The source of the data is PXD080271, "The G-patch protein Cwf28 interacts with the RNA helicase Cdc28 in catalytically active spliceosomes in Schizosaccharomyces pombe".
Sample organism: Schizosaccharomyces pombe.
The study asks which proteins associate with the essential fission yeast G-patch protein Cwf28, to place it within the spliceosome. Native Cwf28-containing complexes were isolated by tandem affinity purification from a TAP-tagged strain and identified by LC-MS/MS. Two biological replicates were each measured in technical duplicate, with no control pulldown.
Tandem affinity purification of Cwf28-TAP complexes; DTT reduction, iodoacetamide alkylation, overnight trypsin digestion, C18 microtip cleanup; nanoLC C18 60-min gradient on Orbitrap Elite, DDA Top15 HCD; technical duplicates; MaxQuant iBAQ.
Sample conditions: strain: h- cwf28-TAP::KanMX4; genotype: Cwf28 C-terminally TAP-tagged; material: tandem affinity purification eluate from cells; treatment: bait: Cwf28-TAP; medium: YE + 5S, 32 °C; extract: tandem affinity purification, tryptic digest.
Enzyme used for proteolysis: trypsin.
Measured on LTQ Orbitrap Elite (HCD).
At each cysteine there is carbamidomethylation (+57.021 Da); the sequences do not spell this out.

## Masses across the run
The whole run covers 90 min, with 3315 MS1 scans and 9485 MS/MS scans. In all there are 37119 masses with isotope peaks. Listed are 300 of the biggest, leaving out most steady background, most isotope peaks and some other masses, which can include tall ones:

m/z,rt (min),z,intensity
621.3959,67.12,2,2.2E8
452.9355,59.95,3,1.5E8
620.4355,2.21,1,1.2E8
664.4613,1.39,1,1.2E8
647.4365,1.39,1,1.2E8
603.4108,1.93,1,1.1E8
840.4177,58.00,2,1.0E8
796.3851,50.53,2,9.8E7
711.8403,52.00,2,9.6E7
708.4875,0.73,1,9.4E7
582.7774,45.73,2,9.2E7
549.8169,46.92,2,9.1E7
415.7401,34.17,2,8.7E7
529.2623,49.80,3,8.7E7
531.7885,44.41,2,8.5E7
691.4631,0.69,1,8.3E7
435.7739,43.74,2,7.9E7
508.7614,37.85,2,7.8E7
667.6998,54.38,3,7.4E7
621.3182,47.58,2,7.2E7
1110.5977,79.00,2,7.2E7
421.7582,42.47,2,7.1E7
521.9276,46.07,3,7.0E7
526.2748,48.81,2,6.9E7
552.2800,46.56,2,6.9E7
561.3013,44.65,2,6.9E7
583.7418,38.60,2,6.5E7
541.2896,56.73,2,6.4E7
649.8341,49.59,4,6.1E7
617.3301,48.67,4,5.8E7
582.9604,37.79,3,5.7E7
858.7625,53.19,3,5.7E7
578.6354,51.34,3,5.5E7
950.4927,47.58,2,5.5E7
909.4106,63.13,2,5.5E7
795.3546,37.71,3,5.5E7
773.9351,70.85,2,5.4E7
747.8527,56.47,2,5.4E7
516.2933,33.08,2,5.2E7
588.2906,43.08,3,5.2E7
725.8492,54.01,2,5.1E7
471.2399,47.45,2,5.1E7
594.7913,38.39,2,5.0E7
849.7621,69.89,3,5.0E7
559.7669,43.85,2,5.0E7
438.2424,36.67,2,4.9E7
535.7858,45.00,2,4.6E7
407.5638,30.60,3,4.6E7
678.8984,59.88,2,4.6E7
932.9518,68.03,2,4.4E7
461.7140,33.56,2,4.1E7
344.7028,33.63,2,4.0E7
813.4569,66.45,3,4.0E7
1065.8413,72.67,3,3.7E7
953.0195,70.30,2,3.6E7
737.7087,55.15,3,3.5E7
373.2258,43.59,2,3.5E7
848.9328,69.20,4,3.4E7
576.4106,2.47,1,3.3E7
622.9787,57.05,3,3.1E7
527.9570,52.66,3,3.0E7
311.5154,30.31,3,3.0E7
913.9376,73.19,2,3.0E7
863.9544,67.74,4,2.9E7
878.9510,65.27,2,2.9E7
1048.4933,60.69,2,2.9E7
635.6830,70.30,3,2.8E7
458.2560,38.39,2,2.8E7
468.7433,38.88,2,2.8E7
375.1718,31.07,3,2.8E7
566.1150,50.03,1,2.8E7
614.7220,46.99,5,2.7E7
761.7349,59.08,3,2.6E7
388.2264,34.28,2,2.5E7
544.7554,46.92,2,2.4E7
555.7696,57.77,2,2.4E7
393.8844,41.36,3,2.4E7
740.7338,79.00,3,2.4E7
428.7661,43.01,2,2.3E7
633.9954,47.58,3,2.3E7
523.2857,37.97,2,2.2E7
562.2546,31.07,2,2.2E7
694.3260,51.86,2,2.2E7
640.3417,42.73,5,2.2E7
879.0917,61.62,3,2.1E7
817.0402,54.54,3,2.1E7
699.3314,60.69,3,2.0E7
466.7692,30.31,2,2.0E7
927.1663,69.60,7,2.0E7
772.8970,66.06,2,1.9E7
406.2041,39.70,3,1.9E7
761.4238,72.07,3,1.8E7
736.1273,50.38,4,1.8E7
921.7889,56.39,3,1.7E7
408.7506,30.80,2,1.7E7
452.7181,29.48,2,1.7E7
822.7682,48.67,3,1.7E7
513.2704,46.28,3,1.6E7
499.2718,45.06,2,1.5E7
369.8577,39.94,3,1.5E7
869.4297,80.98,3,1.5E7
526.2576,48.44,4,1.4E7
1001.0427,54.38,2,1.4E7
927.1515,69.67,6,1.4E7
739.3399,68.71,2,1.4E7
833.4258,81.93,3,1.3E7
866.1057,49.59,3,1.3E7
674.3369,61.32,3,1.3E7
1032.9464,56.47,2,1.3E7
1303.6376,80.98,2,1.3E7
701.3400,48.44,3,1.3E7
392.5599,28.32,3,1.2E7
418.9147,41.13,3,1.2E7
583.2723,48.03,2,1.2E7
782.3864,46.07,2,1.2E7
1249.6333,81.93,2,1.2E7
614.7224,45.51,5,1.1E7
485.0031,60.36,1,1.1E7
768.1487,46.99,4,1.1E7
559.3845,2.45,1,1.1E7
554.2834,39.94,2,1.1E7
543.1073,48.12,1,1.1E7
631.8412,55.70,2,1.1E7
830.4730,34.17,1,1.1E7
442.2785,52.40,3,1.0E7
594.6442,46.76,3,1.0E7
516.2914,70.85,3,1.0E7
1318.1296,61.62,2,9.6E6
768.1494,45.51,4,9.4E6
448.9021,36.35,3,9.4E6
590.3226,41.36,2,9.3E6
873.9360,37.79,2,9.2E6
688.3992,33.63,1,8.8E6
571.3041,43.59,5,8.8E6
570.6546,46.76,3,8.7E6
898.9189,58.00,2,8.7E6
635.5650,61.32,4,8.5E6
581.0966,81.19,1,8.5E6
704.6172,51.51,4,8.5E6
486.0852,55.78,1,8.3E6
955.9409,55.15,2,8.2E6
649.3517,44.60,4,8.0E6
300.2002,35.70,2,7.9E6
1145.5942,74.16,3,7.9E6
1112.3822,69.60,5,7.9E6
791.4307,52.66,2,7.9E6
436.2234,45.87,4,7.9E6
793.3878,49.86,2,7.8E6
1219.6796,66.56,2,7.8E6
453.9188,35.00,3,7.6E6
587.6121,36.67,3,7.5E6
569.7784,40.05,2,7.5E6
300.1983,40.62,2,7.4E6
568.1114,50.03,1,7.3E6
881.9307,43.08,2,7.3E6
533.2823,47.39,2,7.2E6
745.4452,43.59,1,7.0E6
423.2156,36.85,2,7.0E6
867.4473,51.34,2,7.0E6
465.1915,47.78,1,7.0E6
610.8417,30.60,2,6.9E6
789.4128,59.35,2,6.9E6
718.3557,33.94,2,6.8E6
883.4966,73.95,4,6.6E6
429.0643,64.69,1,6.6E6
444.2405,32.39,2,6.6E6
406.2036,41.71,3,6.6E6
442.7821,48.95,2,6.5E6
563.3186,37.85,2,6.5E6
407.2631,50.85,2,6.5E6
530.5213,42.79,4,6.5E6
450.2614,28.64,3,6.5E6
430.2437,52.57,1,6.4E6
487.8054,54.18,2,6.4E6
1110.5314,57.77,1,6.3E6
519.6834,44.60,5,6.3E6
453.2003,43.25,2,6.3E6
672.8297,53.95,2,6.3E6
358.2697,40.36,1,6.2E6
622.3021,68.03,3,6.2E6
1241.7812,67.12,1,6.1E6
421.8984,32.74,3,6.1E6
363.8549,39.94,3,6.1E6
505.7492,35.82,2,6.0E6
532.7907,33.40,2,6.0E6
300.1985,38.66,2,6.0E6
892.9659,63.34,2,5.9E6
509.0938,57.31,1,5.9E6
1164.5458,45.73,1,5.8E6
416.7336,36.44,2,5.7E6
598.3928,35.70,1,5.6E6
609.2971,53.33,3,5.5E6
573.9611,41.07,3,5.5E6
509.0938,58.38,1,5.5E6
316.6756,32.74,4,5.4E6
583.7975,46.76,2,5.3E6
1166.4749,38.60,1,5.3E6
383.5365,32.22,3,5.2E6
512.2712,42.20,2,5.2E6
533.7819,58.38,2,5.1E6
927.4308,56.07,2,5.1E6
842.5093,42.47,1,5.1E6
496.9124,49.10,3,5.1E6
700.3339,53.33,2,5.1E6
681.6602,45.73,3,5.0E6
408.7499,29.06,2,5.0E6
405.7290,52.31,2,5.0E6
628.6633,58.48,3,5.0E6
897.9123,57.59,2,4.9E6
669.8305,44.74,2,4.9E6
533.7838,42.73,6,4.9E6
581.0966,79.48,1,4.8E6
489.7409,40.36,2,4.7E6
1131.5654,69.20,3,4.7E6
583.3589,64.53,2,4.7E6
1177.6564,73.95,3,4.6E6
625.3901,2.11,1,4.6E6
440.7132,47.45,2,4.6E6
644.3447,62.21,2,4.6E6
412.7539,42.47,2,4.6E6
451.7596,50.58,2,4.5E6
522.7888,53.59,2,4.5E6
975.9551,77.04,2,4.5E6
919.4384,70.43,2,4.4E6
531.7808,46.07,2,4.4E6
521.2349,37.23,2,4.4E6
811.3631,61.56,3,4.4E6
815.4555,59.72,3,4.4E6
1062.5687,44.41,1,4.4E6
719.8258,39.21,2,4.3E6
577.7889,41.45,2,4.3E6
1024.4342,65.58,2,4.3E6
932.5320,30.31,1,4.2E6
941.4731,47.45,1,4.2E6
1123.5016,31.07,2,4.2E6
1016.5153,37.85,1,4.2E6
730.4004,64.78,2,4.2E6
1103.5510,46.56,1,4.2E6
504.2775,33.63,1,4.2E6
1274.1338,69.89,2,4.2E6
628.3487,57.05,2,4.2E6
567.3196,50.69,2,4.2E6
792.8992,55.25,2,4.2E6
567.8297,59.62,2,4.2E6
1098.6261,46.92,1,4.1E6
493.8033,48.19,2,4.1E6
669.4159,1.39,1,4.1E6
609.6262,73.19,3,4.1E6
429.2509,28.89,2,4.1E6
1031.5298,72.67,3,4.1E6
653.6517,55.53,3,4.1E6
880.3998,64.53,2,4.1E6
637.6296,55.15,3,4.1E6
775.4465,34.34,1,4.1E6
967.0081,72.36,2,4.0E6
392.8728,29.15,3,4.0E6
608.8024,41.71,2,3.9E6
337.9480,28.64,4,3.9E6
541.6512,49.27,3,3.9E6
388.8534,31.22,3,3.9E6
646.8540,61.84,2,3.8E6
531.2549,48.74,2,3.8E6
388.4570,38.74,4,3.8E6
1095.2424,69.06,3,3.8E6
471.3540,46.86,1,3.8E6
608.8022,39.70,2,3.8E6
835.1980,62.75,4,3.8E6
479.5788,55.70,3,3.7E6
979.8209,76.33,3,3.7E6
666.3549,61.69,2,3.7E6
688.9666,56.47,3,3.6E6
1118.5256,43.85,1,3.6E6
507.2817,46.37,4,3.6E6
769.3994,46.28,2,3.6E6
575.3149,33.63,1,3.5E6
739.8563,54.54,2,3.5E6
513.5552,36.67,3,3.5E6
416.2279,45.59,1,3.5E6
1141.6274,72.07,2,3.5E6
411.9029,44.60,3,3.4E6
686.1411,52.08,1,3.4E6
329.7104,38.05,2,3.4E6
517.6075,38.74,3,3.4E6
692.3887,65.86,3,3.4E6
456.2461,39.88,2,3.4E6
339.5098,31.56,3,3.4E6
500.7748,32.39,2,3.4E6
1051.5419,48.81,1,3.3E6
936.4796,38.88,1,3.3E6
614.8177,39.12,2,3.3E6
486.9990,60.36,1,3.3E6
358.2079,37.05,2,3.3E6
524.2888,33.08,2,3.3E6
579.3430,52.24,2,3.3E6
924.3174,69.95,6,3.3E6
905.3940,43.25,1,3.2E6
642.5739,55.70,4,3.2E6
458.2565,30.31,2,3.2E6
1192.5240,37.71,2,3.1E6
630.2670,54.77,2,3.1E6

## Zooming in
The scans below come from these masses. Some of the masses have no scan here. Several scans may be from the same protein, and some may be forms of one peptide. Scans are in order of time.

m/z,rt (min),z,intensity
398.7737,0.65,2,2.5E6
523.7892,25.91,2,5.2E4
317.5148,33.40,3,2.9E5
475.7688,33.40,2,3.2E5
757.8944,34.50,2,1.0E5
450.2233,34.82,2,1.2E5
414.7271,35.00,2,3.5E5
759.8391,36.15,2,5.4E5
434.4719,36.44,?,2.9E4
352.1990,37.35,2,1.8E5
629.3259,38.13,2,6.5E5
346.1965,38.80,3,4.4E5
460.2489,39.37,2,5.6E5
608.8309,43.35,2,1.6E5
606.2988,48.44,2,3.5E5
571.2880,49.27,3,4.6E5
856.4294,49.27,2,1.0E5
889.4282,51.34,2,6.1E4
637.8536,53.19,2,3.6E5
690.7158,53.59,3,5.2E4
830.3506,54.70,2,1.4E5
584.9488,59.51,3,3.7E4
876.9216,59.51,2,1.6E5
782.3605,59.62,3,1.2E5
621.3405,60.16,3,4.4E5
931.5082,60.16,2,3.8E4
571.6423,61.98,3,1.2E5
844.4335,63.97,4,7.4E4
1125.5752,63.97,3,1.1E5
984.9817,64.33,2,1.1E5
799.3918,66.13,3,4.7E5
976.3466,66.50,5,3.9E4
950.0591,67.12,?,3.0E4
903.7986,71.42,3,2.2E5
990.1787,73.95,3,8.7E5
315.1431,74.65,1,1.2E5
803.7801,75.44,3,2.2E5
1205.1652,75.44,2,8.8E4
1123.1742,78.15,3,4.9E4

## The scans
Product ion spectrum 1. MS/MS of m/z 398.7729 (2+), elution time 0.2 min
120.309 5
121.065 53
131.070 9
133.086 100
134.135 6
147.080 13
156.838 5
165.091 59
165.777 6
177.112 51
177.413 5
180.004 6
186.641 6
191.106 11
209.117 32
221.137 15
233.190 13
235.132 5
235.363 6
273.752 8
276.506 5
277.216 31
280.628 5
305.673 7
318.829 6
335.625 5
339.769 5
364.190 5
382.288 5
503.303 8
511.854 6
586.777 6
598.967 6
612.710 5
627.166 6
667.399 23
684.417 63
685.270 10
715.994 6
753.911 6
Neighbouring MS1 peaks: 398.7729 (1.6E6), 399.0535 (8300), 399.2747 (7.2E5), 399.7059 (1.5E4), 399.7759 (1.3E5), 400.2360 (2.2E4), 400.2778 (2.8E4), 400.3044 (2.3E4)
What each peak is: none
Potential peptides: no peptide assigned

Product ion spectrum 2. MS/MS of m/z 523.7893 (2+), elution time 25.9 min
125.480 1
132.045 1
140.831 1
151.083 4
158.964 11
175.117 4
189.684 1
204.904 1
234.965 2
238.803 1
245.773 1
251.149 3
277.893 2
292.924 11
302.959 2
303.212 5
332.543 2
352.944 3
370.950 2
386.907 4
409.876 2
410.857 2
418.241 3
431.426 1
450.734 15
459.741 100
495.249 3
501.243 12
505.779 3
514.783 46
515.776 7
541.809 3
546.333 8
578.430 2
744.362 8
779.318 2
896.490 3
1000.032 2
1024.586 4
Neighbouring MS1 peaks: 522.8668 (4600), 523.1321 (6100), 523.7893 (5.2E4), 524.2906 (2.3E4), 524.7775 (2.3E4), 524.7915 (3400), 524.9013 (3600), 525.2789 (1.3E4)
What each peak is: y2 303.212, y3 418.241, y4 546.333, b2 251.149, b4 501.243, b6 744.362, b7^2+ 450.734, precursor-H2O^2+ 514.783
Potential peptides:
1. LHLDKDRK + a sodium ion in place of a proton (+21.982 Da) (site open) (fairly confident)
Source protein: Large ribosomal subunit protein uL24 (rpl26, P78946)

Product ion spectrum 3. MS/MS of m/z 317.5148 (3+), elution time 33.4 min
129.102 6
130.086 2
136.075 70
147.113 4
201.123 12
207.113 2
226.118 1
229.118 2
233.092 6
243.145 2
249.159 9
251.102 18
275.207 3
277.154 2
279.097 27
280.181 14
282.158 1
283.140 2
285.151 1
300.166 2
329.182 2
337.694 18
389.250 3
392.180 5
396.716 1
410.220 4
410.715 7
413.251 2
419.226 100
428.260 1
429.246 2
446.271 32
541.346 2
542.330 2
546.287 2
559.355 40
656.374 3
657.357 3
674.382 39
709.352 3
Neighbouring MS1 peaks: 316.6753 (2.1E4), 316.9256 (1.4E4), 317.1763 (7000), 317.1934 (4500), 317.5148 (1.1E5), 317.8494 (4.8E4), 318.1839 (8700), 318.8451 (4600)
What each peak is: y1 147.113, y2 275.207, y3 389.250, y4 446.271, y5 559.355, y5^2+ 280.181, y6 674.382, y6^2+ 337.694, y7^2+ 419.226, b2 277.154, b3 392.180, y1-H2O 129.102, y1-NH3 130.086, y4-H2O 428.260, y4-NH3 429.246, y5-NH3 542.330, y6-H2O 656.374, y6-NH3 657.357, y6-NH3^2+ 329.182, y7-H2O^2+ 410.220, y7-NH3^2+ 410.715, a2 249.159, int. DL-CO 201.123, int. DL 229.118, int. NK 243.145, int. YD-CO 251.102, int. YD 279.097, int. GNK 300.166, int. LGNK 413.251, imm. Y 136.075
Potential peptides:
1. IYDLGNKK (confident)
Source protein: Pre-mRNA-splicing factor prp12 (prp12, Q9UTT2)

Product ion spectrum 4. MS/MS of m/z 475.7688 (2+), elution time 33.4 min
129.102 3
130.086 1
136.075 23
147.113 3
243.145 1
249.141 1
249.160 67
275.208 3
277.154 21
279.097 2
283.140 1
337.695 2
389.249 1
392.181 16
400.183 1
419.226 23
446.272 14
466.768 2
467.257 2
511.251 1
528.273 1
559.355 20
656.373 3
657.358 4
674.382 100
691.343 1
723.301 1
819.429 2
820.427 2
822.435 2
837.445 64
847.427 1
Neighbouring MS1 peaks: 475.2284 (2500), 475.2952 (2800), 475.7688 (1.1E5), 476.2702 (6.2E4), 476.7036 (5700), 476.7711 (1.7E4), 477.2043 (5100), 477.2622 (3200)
The same neutral mass as scan 3, at another charge and at about the same time. Shared peaks include that scan's y1, y2, y3, y4, y5, y6, y6^2+ and y7^2+.
What each peak is: y1 147.113, y2 275.208, y3 389.249, y4 446.272, y5 559.355, y6 674.382, y6^2+ 337.695, y7 837.445, y7^2+ 419.226, b2 277.154, b3 392.181, y1-H2O 129.102, y1-NH3 130.086, y6-H2O 656.373, y6-NH3 657.358, y7-H2O 819.429, a2 249.160, precursor-H2O^2+ 466.768, precursor-NH3^2+ 467.257, int. NK 243.145, int. YD 279.097, int. DLGN 400.183, imm. Y 136.075
Potential peptides:
1. IYDLGNKK (confident)
Source protein: Pre-mRNA-splicing factor prp12 (prp12, Q9UTT2)

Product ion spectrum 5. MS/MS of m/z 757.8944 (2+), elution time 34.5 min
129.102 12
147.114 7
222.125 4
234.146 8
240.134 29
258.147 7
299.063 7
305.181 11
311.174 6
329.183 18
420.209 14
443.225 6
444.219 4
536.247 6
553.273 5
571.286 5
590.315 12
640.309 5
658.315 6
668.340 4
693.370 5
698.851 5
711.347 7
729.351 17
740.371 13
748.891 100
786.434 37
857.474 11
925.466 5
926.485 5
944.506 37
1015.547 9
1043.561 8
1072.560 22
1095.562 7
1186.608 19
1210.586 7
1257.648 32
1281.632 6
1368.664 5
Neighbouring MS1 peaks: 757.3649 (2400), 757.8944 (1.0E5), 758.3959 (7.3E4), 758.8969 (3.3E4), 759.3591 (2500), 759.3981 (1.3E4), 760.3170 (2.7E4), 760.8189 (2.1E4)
What each peak is: y1 147.114, y2 234.146, y3 305.181, y4 420.209, y6 590.315, y8 786.434, y9 857.474, y10 944.506, y11 1015.547, y12 1072.560, y13 1186.608, y14 1257.648, y15^2+ 693.370, b2 258.147, b3 329.183, b4 443.225, b6 571.286, b7 658.315, b8 729.351, b10 925.466, b12 1095.562, b13 1210.586, b14 1281.632, b15 1368.664, y1-H2O 129.102, y10-H2O 926.485, b2-H2O 240.134, b3-H2O 311.174, b6-H2O 553.273, b7-H2O 640.309, b8-H2O 711.347, precursor-H2O^2+ 748.891
Potential peptides:
1. EKANGASAPVGIDASK (confident)
Source protein: Large ribosomal subunit protein uL24 (rpl26, P78946)

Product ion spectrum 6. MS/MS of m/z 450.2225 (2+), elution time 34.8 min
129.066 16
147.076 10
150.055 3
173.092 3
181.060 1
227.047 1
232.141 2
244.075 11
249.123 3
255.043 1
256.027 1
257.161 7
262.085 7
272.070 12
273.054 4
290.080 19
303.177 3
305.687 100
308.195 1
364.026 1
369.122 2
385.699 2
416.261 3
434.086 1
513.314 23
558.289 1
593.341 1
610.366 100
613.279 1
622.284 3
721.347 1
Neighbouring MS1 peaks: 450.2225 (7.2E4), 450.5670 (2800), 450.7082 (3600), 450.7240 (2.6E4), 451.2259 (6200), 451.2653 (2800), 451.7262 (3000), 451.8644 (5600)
What each peak is: y2 232.141, y3 303.177, y4 416.261, y5 513.314, y5^2+ 257.161, y6 610.366, y6^2+ 305.687, y7^2+ 385.699, b2 290.080, y6-NH3 593.341, b2-H2O 272.070, b3-H2O 369.122, a2 262.085, int. AG 129.066, int. PPL 308.195
Potential peptides:
1. ECPPLAGR (confident)
Source protein: Pre-mRNA-splicing factor prp12 (prp12, Q9UTT2)

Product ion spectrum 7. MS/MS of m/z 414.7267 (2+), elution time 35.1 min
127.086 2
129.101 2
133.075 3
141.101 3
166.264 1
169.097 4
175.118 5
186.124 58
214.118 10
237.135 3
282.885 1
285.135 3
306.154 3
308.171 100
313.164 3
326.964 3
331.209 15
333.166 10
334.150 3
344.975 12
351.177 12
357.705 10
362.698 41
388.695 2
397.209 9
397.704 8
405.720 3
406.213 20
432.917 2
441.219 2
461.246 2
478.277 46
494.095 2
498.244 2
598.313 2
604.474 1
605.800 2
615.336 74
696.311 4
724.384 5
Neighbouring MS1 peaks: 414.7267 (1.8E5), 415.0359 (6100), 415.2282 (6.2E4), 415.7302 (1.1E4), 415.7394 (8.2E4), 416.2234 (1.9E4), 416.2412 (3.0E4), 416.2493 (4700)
What each peak is: y1 175.118, y3 331.209, y4 478.277, y5 615.336, y5^2+ 308.171, y6^2+ 357.705, b2 214.118, b3 351.177, b4 498.244, y4-NH3 461.246, y5-NH3 598.313, b3-H2O 333.166, b3-NH3 334.150, a2 186.124, precursor-H2O^2+ 405.720, precursor-NH3^2+ 406.213, int. VH 237.135, int. HF 285.135
Potential peptides:
1. NVHFGVR (confident)
Source protein: Pre-mRNA-splicing factor prp12 (prp12, Q9UTT2)

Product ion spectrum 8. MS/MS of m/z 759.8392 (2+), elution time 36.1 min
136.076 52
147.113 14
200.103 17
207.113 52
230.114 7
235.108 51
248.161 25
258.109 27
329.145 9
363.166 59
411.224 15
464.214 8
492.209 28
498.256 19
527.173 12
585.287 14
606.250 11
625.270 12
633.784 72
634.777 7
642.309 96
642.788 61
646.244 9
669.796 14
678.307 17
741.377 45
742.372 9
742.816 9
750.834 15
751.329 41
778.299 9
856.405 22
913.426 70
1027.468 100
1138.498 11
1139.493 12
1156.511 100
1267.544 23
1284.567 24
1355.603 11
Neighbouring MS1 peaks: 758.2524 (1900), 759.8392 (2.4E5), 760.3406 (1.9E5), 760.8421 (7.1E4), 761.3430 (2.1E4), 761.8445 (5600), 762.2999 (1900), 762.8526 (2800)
What each peak is: y1 147.113, y2 248.161, y3 411.224, y4 498.256, y5 585.287, y6 642.309, y7 741.377, y8 856.405, y9 913.426, y10 1027.468, y11 1156.511, y12 1284.567, y12^2+ 642.788, y13 1355.603, y13^2+ 678.307, b2 235.108, b3 363.166, b4 492.209, b5 606.250, b7 778.299, y11-H2O 1138.498, y11-NH3 1139.493, y12-NH3 1267.544, y12-H2O^2+ 633.784, y13-NH3^2+ 669.796, b6-NH3 646.244, a2 207.113, a4 464.214, precursor-H2O^2+ 750.834, precursor-NH3^2+ 751.329, int. AQ 200.103, int. QE-CO 230.114, int. QE 258.109, int. AQE 329.145, imm. Y 136.076
Potential peptides:
1. YAQENGDVGSSYTK (confident)
Source protein: Pre-mRNA-splicing factor prp12 (prp12, Q9UTT2)

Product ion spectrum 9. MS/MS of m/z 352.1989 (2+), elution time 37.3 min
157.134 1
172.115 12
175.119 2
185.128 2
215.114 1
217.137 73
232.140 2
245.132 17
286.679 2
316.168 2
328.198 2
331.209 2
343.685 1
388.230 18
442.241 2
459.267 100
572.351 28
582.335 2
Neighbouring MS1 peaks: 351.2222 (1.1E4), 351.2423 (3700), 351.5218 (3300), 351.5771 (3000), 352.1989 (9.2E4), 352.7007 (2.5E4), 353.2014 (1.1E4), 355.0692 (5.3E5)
What each peak is: y1 175.119, y2 232.140, y3 331.209, y4 388.230, y5 459.267, y6 572.351, y6^2+ 286.679, b2 245.132, b3 316.168, y2-NH3 215.114, y5-NH3 442.241, a2 217.137, precursor-NH3^2+ 343.685, int. LA-CO 157.134, int. LA 185.128
Potential peptides:
1. MLAGVGR (confident)
Source protein: Pre-mRNA-splicing factor prp12 (prp12, Q9UTT2)

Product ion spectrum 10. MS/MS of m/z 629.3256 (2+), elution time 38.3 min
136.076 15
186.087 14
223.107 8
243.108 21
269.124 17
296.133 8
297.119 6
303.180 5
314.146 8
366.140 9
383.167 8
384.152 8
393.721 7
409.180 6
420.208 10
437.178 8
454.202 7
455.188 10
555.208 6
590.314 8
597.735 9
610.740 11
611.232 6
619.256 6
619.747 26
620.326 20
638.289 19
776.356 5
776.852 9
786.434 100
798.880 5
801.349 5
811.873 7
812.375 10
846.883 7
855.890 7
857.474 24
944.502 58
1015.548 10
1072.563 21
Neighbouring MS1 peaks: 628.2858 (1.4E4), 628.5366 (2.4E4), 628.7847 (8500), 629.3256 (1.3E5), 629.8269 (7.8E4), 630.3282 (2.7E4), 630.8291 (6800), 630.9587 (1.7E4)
Relative to scan 5, the neutral mass is about 257.14 Da lighter. The peaks in common include scan 5's y4, y6, y8, y9, y10, y11 and y12. Shifted by that mass: scan 5's b4 to 186.087 (b2 here), b6 to 314.146 (b4 here).
What each peak is: y4 420.208, y6 590.314, y8 786.434, y8^2+ 393.721, y9 857.474, y10 944.502, y11 1015.548, y12 1072.563, b2 186.087, b3 243.108, b4 314.146, b4-H2O 296.133, b4-NH3 297.119, b5-H2O 383.167, b5-NH3 384.152, b6-H2O 454.202, b6-NH3 455.188
Potential peptides:
1. ANGASAPVGIDASK (confident)
Source protein: Large ribosomal subunit protein uL24 (rpl26, P78946)

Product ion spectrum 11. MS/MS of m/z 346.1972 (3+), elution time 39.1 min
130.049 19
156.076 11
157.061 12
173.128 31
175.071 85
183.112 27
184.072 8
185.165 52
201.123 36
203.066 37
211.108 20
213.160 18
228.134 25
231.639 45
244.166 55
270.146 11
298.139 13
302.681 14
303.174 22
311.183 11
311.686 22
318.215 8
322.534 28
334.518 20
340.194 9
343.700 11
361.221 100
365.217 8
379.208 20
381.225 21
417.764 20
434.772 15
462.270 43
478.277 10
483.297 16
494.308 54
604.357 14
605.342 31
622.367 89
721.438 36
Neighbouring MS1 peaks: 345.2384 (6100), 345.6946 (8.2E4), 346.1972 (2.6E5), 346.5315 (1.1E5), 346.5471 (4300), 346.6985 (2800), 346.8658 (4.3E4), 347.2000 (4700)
What each peak is: y2 244.166, y3 381.225, y4 494.308, y5 622.367, y5^2+ 311.686, y6 721.438, y6^2+ 361.221, y7^2+ 417.764, b2 203.066, y5-NH3 605.342, y5-NH3^2+ 303.174, b3-H2O 298.139, a2 175.071, precursor-H2O^3+ 340.194, int. SL-CO 173.128, int. SL-H2O 183.112, int. LV-CO 185.165, int. SL 201.123, int. LV 213.160, int. VQ 228.134, int. QIH 379.208, int. VQIH 478.277
Potential peptides:
1. DSLVQIHPK (confident)
Source protein: Pre-mRNA-splicing factor prp12 (prp12, Q9UTT2)

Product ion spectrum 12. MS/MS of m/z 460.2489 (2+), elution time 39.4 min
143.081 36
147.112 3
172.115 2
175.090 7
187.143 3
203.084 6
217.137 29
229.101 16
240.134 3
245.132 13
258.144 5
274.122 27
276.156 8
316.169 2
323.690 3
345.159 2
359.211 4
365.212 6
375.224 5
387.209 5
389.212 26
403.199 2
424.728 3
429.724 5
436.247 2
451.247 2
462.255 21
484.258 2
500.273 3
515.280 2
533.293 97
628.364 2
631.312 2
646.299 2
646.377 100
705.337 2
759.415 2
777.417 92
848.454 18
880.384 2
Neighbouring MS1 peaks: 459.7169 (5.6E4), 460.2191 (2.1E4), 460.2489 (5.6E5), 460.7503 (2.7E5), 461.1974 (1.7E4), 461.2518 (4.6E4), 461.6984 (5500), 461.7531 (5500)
What each peak is: y1 147.112, y2 276.156, y3 375.224, y4 462.255, y5 533.293, y6 646.377, y6^2+ 323.690, y7 777.417, y7^2+ 389.212, y8 848.454, y8^2+ 424.728, b2 143.081, b3 274.122, b4 387.209, y2-H2O 258.144, y5-H2O 515.280, y6-H2O 628.364, a4 359.211, precursor-H2O^2+ 451.247, int. AM-CO 175.090, int. AM 203.084, int. MI-CO 217.137, int. MI 245.132, int. AMI 316.169, int. MIAS 403.199
Potential peptides:
1. AAMIASVEK (confident)
Source protein: Pre-mRNA-splicing factor prp12 (prp12, Q9UTT2)

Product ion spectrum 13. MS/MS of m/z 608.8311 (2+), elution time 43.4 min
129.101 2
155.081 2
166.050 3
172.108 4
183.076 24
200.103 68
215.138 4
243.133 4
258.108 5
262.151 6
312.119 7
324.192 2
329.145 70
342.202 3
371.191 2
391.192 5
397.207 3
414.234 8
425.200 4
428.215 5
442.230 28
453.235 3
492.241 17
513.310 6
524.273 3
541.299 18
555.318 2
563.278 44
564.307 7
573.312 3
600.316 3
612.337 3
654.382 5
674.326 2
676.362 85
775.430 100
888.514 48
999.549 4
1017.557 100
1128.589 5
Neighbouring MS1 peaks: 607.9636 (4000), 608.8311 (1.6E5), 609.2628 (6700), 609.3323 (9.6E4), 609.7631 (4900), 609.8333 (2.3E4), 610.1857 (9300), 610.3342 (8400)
What each peak is: y2 262.151, y3 391.192, y4 492.241, y5 563.278, y6 676.362, y7 775.430, y8 888.514, y9 1017.557, y10^2+ 573.312, b2 200.103, b3 329.145, b4 442.230, b5 541.299, b6 654.382, y9-H2O 999.549, y10-NH3 1128.589, y10-H2O^2+ 564.307, b2-NH3 183.076, b3-NH3 312.119, b4-NH3 425.200, b5-NH3 524.273, a2 172.108, a4 414.234, precursor-NH3^2+ 600.316, int. EI-CO 215.138, int. EI 243.133, int. QE 258.108, int. EIV-H2O 324.192, int. EIV 342.202, int. QEI 371.191
Potential peptides:
1. AQEIVIATESR (confident)
Source protein: Pre-mRNA-splicing factor prp12 (prp12, Q9UTT2)

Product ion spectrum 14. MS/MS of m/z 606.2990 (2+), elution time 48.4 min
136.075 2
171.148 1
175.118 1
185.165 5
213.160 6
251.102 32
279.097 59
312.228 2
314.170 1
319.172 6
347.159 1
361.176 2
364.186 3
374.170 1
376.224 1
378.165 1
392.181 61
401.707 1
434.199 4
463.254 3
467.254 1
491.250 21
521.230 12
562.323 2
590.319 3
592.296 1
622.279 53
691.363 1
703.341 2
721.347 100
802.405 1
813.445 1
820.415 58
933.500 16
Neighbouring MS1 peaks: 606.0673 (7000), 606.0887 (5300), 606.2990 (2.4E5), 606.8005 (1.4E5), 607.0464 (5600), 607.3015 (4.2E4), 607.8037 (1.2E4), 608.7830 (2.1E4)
What each peak is: y1 175.118, y3 319.172, y4 434.199, y5 521.230, y6 622.279, y7 721.347, y7^2+ 361.176, y8 820.415, y9 933.500, y9^2+ 467.254, b2 279.097, b3 392.181, b4 491.250, b5 590.319, b6 691.363, y7-H2O 703.341, y8-H2O 802.405, y8-H2O^2+ 401.707, b3-H2O 374.170, a2 251.102, a3 364.186, a4 463.254, a5 562.323, int. LV-CO 185.165, int. LV 213.160, int. LVV 312.228, int. YLV 376.224, imm. Y 136.075
Potential peptides:
1. DYLVVTSDSGR (confident)
Source protein: Pre-mRNA-splicing factor prp12 (prp12, Q9UTT2)

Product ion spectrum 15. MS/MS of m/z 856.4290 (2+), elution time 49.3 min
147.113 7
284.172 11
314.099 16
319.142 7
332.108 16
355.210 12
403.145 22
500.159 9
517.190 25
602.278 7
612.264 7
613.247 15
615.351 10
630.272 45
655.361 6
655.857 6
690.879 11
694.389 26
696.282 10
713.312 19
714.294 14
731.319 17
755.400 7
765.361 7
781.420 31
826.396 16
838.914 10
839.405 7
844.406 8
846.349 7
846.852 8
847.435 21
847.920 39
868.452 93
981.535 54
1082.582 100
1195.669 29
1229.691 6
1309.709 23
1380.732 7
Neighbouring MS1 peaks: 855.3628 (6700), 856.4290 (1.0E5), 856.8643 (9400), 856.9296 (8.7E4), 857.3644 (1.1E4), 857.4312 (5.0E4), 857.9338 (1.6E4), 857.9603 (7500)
What each peak is: y1 147.113, y2 284.172, y3 355.210, y6 694.389, y7 781.420, y8 868.452, y9 981.535, y10 1082.582, y11 1195.669, y12 1309.709, y12^2+ 655.361, y13^2+ 690.879, y14^2+ 755.400, b3 332.108, b4 403.145, b5 517.190, b6 630.272, b7 731.319, b8 844.406, b3-H2O 314.099, b5-NH3 500.159, b6-H2O 612.264, b6-NH3 613.247, b7-H2O 713.312, b7-NH3 714.294, b8-H2O 826.396, a6 602.278, precursor-NH3^2+ 847.920, y12^2+ 13C 655.857
Potential peptides:
1. DSEANLTISSPLEAHK (confident)
Source protein: Pre-mRNA-splicing factor prp12 (prp12, Q9UTT2)

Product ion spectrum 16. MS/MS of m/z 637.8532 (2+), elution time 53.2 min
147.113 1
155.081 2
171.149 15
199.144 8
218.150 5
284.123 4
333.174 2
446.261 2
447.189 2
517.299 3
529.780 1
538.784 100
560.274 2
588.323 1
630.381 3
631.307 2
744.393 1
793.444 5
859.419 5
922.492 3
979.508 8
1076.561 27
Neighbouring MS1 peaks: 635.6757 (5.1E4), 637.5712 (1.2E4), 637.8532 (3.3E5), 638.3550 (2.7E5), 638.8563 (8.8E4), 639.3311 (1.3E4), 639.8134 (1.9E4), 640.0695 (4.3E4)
What each peak is: y1 147.113, y2 218.150, y3 333.174, y4 446.261, y5 517.299, y6 630.381, y7 793.444, y8 922.492, y9 979.508, y10 1076.561, y10^2+ 538.784, y11^2+ 588.323, b2 199.144, y10-H2O^2+ 529.780, a2 171.149, int. PG 155.081, int. PGE 284.123, int. PGEY 447.189, int. PGEYL 560.274, int. PGEYLA 631.307
Potential peptides:
1. VVPGEYLAIDAK (confident)
Source protein: Pre-mRNA-splicing factor prp12 (prp12, Q9UTT2)

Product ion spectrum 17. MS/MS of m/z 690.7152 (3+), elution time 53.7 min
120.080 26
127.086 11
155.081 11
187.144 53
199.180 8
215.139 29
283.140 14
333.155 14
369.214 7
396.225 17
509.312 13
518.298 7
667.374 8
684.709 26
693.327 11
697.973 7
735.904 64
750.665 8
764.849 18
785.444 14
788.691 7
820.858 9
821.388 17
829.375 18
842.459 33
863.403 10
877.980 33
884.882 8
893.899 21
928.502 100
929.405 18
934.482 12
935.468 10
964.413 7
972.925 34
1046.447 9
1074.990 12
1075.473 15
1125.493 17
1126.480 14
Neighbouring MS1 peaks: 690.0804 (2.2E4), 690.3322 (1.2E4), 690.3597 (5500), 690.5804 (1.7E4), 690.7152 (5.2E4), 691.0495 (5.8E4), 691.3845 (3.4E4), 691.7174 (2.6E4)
What each peak is: y8 928.502, y14^2+ 735.904, y15^2+ 785.444, y16^2+ 842.459, y17^2+ 877.980, b2 215.139, b4-H2O 369.214, a2 187.144, precursor-H2O^3+ 684.709, int. GP-CO 127.086, int. GP 155.081
Potential peptides:
1. TLTANVTSLALGPVQEGSRR (fairly confident)
Source protein: Pre-mRNA-splicing factor prp12 (prp12, Q9UTT2)

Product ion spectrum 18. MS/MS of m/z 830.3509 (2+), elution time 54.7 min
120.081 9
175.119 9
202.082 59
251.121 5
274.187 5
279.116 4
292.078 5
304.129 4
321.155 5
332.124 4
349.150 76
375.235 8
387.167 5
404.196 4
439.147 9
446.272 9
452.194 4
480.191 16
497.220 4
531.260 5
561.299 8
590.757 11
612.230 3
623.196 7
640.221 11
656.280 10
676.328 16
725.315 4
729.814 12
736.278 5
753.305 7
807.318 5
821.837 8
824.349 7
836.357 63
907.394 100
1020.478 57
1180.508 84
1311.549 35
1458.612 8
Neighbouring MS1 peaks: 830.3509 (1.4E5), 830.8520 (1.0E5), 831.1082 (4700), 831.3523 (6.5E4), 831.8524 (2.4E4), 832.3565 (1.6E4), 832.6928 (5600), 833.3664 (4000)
What each peak is: y1 175.119, y2 274.187, y3 375.235, y4 446.272, y5 561.299, y6 676.328, y7 836.357, y8 907.394, y9 1020.478, y10 1180.508, y10^2+ 590.757, y11 1311.549, y11^2+ 656.280, y12 1458.612, y12^2+ 729.814, b2 202.082, b3 349.150, b4 480.191, b5 640.221, b6 753.305, b7 824.349, b3-NH3 332.124, b5-NH3 623.196, b6-NH3 736.278, b7-NH3 807.318, a3 321.155, a4 452.194, a5 612.230, a6 725.315, precursor-NH3^2+ 821.837, int. FM-CO 251.121, int. FM 279.116, int. MC 292.078, int. FMC 439.147, imm. F 120.081
Potential peptides:
1. SNFMCLACDDATVR (confident)
Source protein: Pre-mRNA-splicing factor prp12 (prp12, Q9UTT2)

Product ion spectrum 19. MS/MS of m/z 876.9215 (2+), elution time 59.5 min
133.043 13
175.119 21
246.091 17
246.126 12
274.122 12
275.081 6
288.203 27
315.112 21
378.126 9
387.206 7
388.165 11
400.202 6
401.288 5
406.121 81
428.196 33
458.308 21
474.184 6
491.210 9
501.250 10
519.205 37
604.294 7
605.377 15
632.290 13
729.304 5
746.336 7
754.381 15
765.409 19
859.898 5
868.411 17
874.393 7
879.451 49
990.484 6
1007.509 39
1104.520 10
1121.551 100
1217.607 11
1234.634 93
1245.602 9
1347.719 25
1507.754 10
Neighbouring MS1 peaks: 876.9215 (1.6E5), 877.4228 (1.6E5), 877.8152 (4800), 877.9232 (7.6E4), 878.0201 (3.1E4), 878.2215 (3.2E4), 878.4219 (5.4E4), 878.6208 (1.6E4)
What each peak is: y1 175.119, y2 288.203, y3 401.288, y4 458.308, y5 605.377, y6 765.409, y7 879.451, y8 1007.509, y9 1121.551, y10 1234.634, y11 1347.719, y12 1507.754, y12^2+ 754.381, b2 246.091, b3 406.121, b4 519.205, b5 632.290, b6 746.336, b7 874.393, y8-NH3 990.484, y9-NH3 1104.520, y10-NH3 1217.607, b6-NH3 729.304, a3 378.126, a4 491.210, a5 604.294, precursor-NH3^2+ 868.411, int. CI-CO 246.126, int. CI 274.122, int. NC 275.081, int. CIL 387.206, int. NCI 388.165, int. NCIL 501.250, imm. C(cam) 133.043
Potential peptides:
1. MNCILNQNCFGIIR (confident)
Source protein: Pre-mRNA-splicing factor prp12 (prp12, Q9UTT2)

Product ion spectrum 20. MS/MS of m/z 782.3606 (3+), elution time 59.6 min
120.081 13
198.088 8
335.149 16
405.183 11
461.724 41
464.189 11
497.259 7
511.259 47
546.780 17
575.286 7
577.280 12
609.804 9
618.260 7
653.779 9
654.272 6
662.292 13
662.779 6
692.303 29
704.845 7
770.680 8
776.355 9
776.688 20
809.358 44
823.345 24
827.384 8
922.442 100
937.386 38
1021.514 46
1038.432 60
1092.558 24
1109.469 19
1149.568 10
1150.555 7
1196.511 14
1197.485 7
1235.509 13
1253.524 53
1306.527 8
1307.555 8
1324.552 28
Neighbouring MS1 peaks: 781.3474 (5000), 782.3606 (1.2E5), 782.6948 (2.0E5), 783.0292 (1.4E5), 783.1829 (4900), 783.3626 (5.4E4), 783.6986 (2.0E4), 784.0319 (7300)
What each peak is: y2 335.149, y3 464.189, y4 577.280, y5 692.303, y6 823.345, y7 937.386, y8 1038.432, y9 1109.469, y10 1196.511, y11 1253.524, y12 1324.552, y12^2+ 662.779, b5 662.292, b6 809.358, b6^2+ 405.183, b7 922.442, b7^2+ 461.724, b8 1021.514, b8^2+ 511.259, b9 1092.558, b9^2+ 546.780, b10 1149.568, b10^2+ 575.286, b13^2+ 704.845, b15^2+ 827.384, y11-H2O 1235.509, y11-H2O^2+ 618.260, y12-H2O^2+ 653.779, y12-NH3^2+ 654.272, b11-H2O^2+ 609.804, precursor-H2O^3+ 776.355, precursor-NH3^3+ 776.688, imm. F 120.081
Potential peptides:
1. NRDEFFLVAGSATNMDLECR (confident)
Source protein: Pre-mRNA-splicing factor prp12 (prp12, Q9UTT2)

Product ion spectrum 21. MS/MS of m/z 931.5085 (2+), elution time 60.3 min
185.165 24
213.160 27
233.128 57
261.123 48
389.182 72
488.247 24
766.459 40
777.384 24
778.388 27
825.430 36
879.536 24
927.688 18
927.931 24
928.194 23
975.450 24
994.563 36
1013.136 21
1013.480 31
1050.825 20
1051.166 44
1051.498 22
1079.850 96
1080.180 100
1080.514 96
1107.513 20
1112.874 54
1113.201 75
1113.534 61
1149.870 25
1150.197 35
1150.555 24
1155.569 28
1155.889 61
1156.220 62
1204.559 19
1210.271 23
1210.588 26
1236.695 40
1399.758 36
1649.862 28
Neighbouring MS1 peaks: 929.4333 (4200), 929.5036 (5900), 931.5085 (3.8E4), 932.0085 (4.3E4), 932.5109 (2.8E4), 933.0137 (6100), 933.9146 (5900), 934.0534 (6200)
What each peak is: y7 766.459, y8 879.536, y9 994.563, y11 1236.695, y12 1399.758, y14 1649.862, y14^2+ 825.430, b2 213.160, a2 185.165
Potential peptides:
1. VLSYYELDLGLNHVVK (fairly confident)
Source protein: Pre-mRNA-splicing factor prp12 (prp12, Q9UTT2)

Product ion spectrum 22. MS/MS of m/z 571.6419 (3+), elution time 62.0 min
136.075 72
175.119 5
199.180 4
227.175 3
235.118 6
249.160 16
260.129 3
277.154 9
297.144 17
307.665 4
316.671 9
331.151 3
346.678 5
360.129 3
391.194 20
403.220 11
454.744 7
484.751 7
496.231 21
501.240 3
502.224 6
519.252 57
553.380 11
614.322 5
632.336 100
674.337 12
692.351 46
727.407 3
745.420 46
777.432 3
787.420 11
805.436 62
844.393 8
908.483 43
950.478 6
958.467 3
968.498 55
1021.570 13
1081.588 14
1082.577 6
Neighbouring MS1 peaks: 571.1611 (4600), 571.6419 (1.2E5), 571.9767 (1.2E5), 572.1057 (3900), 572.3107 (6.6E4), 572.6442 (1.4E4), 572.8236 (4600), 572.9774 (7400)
What each peak is: y1 175.119, y3 391.194, y4 519.252, y4^2+ 260.129, y5 632.336, y5^2+ 316.671, y6 745.420, y7 908.483, y7^2+ 454.744, y8 1021.570, b2 235.118, b4 496.231, b5^2+ 297.144, b6 692.351, b6^2+ 346.678, b7 805.436, b7^2+ 403.220, b8 968.498, b8^2+ 484.751, b9 1081.588, y4-H2O 501.240, y4-NH3 502.224, y5-H2O 614.322, y5-H2O^2+ 307.665, y6-H2O 727.407, b3-H2O 331.151, b6-H2O 674.337, b7-H2O 787.420, b8-H2O 950.478, int. IL-CO 199.180, int. IL 227.175, int. LY-CO 249.160, int. LY 277.154, imm. Y 136.075
Potential peptides:
1. HPNFPVLYILQSER (confident)
Source protein: Pre-mRNA-splicing factor prp12 (prp12, Q9UTT2)

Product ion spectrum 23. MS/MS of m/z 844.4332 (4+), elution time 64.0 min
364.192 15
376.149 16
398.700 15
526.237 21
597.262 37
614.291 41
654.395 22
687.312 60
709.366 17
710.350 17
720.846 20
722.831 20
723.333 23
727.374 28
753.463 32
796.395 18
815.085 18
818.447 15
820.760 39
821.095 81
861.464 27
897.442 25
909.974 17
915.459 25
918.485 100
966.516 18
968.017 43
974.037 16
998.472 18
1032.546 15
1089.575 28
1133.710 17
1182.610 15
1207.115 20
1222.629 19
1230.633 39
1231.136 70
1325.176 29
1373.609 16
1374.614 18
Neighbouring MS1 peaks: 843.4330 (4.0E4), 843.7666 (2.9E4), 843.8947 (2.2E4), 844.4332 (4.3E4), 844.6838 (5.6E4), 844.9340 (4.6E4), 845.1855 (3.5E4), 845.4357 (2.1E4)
What each peak is: y6 654.395, y7 753.463, y11 1133.710, y17^2+ 861.464, y18^2+ 918.485, y19^2+ 968.017, y23^2+ 1230.633, y23^3+ 820.760, b7 614.291, b8 727.374, b10 915.459, y18-NH3^2+ 909.974, b7-NH3 597.262, b8-H2O 709.366, b8-NH3 710.350, b9-H2O 796.395, b10-H2O 897.442, y23^3+ 13C 821.095, y23^2+ 13C 1231.136
Potential peptides:
1. QAASANAISTPWNQVNSNSANDGPLIVSAVLHK (fairly confident)
Source protein: Pre-mRNA-splicing factor prp12 (prp12, Q9UTT2)

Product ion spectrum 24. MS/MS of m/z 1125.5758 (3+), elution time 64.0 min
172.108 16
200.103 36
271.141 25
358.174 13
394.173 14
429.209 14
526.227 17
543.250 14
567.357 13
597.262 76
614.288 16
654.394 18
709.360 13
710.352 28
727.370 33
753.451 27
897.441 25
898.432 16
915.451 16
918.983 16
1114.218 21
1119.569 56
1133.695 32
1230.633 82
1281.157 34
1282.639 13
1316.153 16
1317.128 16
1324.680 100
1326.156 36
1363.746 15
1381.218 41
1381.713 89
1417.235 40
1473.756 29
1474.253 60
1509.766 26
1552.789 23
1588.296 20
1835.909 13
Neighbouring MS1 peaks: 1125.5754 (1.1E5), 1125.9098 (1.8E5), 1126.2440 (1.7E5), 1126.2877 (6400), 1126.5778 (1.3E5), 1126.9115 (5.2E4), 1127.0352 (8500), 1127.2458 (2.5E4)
The same neutral mass as scan 23, at another charge and at about the same time. Recurring here: scan 23's b7, b8, b10, y6, y7, y11 and y23^2+.
What each peak is: y5 567.357, y6 654.394, y7 753.451, y11 1133.695, y23^2+ 1230.633, y24^2+ 1281.157, y25^2+ 1324.680, y26^2+ 1381.218, y28^2+ 1473.756, y30^2+ 1552.789, y31^2+ 1588.296, b2 200.103, b3 271.141, b4 358.174, b5 429.209, b6 543.250, b7 614.288, b8 727.370, b10 915.451, y25-NH3^2+ 1316.153, b6-NH3 526.227, b7-NH3 597.262, b8-H2O 709.360, b8-NH3 710.352, b10-H2O 897.441, b10-NH3 898.432, a2 172.108, precursor-H2O^3+ 1119.569, y26^2+ 13C 1381.713, y28^2+ 13C 1474.253
Potential peptides:
1. QAASANAISTPWNQVNSNSANDGPLIVSAVLHK (fairly confident)
Source protein: Pre-mRNA-splicing factor prp12 (prp12, Q9UTT2)

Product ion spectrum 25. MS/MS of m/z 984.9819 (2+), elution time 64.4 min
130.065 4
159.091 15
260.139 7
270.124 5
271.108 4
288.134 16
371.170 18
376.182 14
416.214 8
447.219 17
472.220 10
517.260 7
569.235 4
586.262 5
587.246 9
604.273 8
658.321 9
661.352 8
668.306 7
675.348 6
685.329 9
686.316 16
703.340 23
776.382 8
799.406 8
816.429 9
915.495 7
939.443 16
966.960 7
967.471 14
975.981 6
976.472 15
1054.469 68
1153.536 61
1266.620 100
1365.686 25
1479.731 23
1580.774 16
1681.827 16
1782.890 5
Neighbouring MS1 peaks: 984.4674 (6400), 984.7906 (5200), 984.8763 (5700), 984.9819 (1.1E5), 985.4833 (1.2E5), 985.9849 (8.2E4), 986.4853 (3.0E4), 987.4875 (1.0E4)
What each peak is: y4 376.182, y5 447.219, y7 661.352, y8 776.382, y9 939.443, y10 1054.469, y11 1153.536, y12 1266.620, y13 1365.686, y14 1479.731, y15 1580.774, y16 1681.827, y17 1782.890, b2 288.134, b5 604.273, b6 703.340, b7 816.429, b8 915.495, b2-H2O 270.124, b3-H2O 371.170, b4-H2O 472.220, b5-H2O 586.262, b5-NH3 587.246, b6-H2O 685.329, b6-NH3 686.316, a2 260.139, a6 675.348, precursor-H2O^2+ 975.981, precursor-NH3^2+ 976.472, int. TTNV 416.214, imm. W 159.091
Potential peptides:
1. WTTTNVLVDYDTLAGGDK (confident)
Source protein: Pre-mRNA-splicing factor prp12 (prp12, Q9UTT2)

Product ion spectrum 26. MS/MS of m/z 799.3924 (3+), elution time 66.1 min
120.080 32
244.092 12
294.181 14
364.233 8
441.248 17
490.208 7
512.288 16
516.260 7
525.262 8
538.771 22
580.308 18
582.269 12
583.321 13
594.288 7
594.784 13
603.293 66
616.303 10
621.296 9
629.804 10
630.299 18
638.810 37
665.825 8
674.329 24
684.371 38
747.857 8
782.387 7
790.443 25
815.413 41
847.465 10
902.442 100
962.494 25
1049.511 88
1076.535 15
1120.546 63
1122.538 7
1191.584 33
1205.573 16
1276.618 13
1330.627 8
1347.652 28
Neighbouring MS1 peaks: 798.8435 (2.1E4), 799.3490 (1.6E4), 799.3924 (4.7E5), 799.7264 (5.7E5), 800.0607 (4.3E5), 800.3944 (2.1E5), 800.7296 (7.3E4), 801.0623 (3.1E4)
What each peak is: y2 294.181, y3 441.248, y4 512.288, y5 583.321, y6 684.371, y7 815.413, y8 902.442, y9 1049.511, y9^2+ 525.262, y10 1120.546, y11 1191.584, b3 364.233, b5 580.308, b7 790.443, b8 847.465, b9 962.494, b10 1076.535, b10^2+ 538.771, b11 1205.573, b11^2+ 603.293, b12 1276.618, b12^2+ 638.810, b13 1347.652, b13^2+ 674.329, b14^2+ 747.857, b11-H2O^2+ 594.288, b11-NH3^2+ 594.784, b12-H2O^2+ 629.804, b12-NH3^2+ 630.299, b13-NH3 1330.627, int. NE 244.092, imm. F 120.080
Potential peptides:
1. IIHESPLGDNEAAFSMTAAFFK (confident)
Source protein: Pre-mRNA-splicing factor prp12 (prp12, Q9UTT2)

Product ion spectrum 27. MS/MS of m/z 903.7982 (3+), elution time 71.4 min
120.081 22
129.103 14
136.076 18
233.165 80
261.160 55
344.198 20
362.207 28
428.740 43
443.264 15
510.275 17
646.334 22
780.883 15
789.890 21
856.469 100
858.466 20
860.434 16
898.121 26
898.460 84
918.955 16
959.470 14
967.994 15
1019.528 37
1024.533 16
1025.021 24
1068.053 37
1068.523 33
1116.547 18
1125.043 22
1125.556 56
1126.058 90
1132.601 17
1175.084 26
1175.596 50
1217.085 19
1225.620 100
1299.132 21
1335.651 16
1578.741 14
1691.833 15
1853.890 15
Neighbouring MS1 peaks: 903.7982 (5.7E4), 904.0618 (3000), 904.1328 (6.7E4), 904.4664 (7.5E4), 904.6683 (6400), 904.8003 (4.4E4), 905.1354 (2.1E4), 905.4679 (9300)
What each peak is: y5 646.334, y7 856.469, y7^2+ 428.740, y8 1019.528, y8^2+ 510.275, y9 1132.601, y19^2+ 1125.043, b2 261.160, b3 362.207, b16 1853.890, y19-NH3^2+ 1116.547, b3-H2O 344.198, b4-H2O 443.264, b14-NH3^2+ 780.883, b16-NH3^2+ 918.955, a2 233.165, precursor-NH3^3+ 898.121, imm. F 120.081, imm. Y 136.076
Potential peptides:
1. IFTVDSLQDDLKSDIYPLICTPR (fairly confident)
Source protein: Pre-mRNA-splicing factor prp12 (prp12, Q9UTT2)

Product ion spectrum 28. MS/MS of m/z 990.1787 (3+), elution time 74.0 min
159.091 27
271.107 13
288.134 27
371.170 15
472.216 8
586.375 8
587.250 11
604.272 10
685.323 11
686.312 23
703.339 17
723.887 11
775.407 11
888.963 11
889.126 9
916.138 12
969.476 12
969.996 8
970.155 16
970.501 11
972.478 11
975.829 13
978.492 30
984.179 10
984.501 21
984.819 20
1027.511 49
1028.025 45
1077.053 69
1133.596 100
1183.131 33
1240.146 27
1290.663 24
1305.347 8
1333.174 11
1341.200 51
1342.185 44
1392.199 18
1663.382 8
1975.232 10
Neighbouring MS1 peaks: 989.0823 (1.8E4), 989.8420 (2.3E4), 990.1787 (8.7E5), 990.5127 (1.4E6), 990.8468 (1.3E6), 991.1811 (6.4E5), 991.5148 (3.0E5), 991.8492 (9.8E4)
Compared with scan 25, the neutral mass is about 999.57 Da heavier. Shared peaks include that scan's b2, b5 and b6.
What each peak is: y13^2+ 723.887, y17^2+ 969.996, y18^2+ 1027.511, y19^2+ 1077.053, y20^2+ 1133.596, y21^2+ 1183.131, y22^2+ 1240.146, y23^2+ 1290.663, y24^2+ 1341.200, b2 288.134, b5 604.272, b6 703.339, b3-H2O 371.170, b4-H2O 472.216, b5-NH3 587.250, b6-H2O 685.323, b6-NH3 686.312, precursor-H2O^3+ 984.179, precursor-NH3^3+ 984.501, imm. W 159.091, y17^2+ 13C 970.501
Potential peptides:
1. WTTTNVLVDYDTLAGGDKFGNIWLLR (fairly confident)
Source protein: Pre-mRNA-splicing factor prp12 (prp12, Q9UTT2)

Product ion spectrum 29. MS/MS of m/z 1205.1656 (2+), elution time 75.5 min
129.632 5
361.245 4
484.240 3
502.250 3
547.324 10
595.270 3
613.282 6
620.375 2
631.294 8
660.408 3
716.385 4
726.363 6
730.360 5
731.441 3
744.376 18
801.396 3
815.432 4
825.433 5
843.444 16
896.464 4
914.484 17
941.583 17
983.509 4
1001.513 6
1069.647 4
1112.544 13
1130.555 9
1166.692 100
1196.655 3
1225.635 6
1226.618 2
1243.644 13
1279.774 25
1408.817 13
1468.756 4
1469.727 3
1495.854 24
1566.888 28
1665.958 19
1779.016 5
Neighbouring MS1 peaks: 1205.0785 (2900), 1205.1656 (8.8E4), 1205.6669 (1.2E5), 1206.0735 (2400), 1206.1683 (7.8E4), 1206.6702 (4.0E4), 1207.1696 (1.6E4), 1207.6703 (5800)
What each peak is: y3 361.245, y4 547.324, y5 660.408, y6 731.441, y8 941.583, y10 1069.647, y11 1166.692, y12 1279.774, y13 1408.817, y14 1495.854, y15 1566.888, y16 1665.958, b5 502.250, b6 631.294, b7 744.376, b8 843.444, b9 914.484, b10 1001.513, b11 1130.555, b12 1243.644, b15 1468.756, b5-H2O 484.240, b6-H2O 613.282, b7-H2O 726.363, b8-H2O 825.433, b9-H2O 896.464, b10-H2O 983.509, b11-H2O 1112.544, b12-H2O 1225.635, a7 716.385, precursor-NH3^2+ 1196.655
Potential peptides:
1. GLETTEIVASELPGAPIAIWTLK (confident)
Source protein: Pre-mRNA-splicing factor prp12 (prp12, Q9UTT2)

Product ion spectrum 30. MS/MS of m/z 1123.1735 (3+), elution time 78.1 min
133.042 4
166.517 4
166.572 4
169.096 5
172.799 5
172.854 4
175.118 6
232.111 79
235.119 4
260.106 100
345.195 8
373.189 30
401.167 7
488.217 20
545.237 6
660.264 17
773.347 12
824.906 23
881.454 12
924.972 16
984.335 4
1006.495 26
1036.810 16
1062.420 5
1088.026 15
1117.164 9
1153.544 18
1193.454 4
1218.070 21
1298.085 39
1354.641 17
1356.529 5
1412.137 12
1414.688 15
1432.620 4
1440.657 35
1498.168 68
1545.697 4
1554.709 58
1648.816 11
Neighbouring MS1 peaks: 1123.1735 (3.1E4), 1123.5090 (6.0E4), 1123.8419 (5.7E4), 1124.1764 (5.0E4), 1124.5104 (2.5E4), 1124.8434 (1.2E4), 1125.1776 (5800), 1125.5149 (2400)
What each peak is: y1 175.118, y12 1414.688, y14 1648.816, y14^2+ 824.906, y15^2+ 881.454, y16^2+ 924.972, y17^2+ 1006.495, y18^2+ 1088.026, y19^2+ 1153.544, y20^2+ 1218.070, y21^2+ 1298.085, y22^2+ 1354.641, y23^2+ 1412.137, y24^2+ 1440.657, y25^2+ 1498.168, y26^2+ 1554.709, y26^3+ 1036.810, b2 260.106, b3 373.189, b4 488.217, b5 545.237, b6 660.264, b7 773.347, b9 1062.420, b10 1193.454, b11 1356.529, y26-H2O^2+ 1545.697, a1 133.042, a2 232.111, a3 345.195, precursor-H2O^3+ 1117.164, int. PH 235.119, int. IDGD 401.167
Potential peptides:
1. CVIDGDLCEMYYSLPHPVQEMIANELDR (confident)
Source protein: Pre-mRNA-splicing factor prp12 (prp12, Q9UTT2)

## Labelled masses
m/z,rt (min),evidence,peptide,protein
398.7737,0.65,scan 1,not assigned,-
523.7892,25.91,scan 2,LHLDKDRK with a sodium ion in place of a proton (+21.982 Da); the site is not settled,rpl26
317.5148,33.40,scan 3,IYDLGNKK,prp12
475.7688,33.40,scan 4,IYDLGNKK,prp12
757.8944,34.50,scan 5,EKANGASAPVGIDASK,rpl26
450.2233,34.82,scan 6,ECPPLAGR,prp12
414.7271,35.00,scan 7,NVHFGVR,prp12
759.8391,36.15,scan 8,YAQENGDVGSSYTK,prp12
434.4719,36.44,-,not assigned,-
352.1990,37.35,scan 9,MLAGVGR,prp12
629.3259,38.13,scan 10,ANGASAPVGIDASK,rpl26
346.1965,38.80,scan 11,DSLVQIHPK,prp12
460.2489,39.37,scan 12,AAMIASVEK,prp12
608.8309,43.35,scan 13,AQEIVIATESR,prp12
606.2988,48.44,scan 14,DYLVVTSDSGR,prp12
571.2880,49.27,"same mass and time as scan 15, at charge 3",DSEANLTISSPLEAHK,prp12
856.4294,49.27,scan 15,DSEANLTISSPLEAHK,prp12
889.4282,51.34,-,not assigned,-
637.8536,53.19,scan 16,VVPGEYLAIDAK,prp12
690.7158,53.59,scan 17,TLTANVTSLALGPVQEGSRR,prp12
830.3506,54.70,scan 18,SNFMCLACDDATVR,prp12
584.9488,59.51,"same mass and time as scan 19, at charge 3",MNCILNQNCFGIIR,prp12
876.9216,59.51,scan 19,MNCILNQNCFGIIR,prp12
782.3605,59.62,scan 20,NRDEFFLVAGSATNMDLECR,prp12
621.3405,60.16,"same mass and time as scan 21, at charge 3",VLSYYELDLGLNHVVK,prp12
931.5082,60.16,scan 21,VLSYYELDLGLNHVVK,prp12
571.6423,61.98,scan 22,HPNFPVLYILQSER,prp12
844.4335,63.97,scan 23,QAASANAISTPWNQVNSNSANDGPLIVSAVLHK,prp12
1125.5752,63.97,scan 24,QAASANAISTPWNQVNSNSANDGPLIVSAVLHK,prp12
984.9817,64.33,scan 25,WTTTNVLVDYDTLAGGDK,prp12
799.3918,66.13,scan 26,IIHESPLGDNEAAFSMTAAFFK,prp12
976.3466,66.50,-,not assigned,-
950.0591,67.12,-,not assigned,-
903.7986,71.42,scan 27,IFTVDSLQDDLKSDIYPLICTPR,prp12
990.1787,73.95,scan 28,WTTTNVLVDYDTLAGGDKFGNIWLLR,prp12
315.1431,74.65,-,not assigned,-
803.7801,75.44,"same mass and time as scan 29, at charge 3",GLETTEIVASELPGAPIAIWTLK,prp12
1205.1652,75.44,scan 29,GLETTEIVASELPGAPIAIWTLK,prp12
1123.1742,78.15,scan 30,CVIDGDLCEMYYSLPHPVQEMIANELDR,prp12

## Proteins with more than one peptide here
- Scans 2, 5 and 10: 3 peptides of Large ribosomal subunit protein uL24 (rpl26, P78946). These scans cover residues 87-102 and 108-115 of its 126 residues.
- Scans 3, 4, 6, 7, 8, 9, 11, 12, 13, 14, 15, 16, 17, 18, 19, 20, 21, 22, 23, 24, 25, 26, 27, 28, 29 and 30: 24 peptides of Pre-mRNA-splicing factor prp12 (prp12, Q9UTT2). These scans cover residues 33-43, 56-69, 82-92, 121-132, 135-143, 153-168, 213-228, 280-312, 408-414, 466-488, 539-547, 610-643, 782-804, 809-822, 829-842, 867-908, 949-955, 959-966, 1022-1047, 1141-1148 and 1162-1189 of its 1206 residues.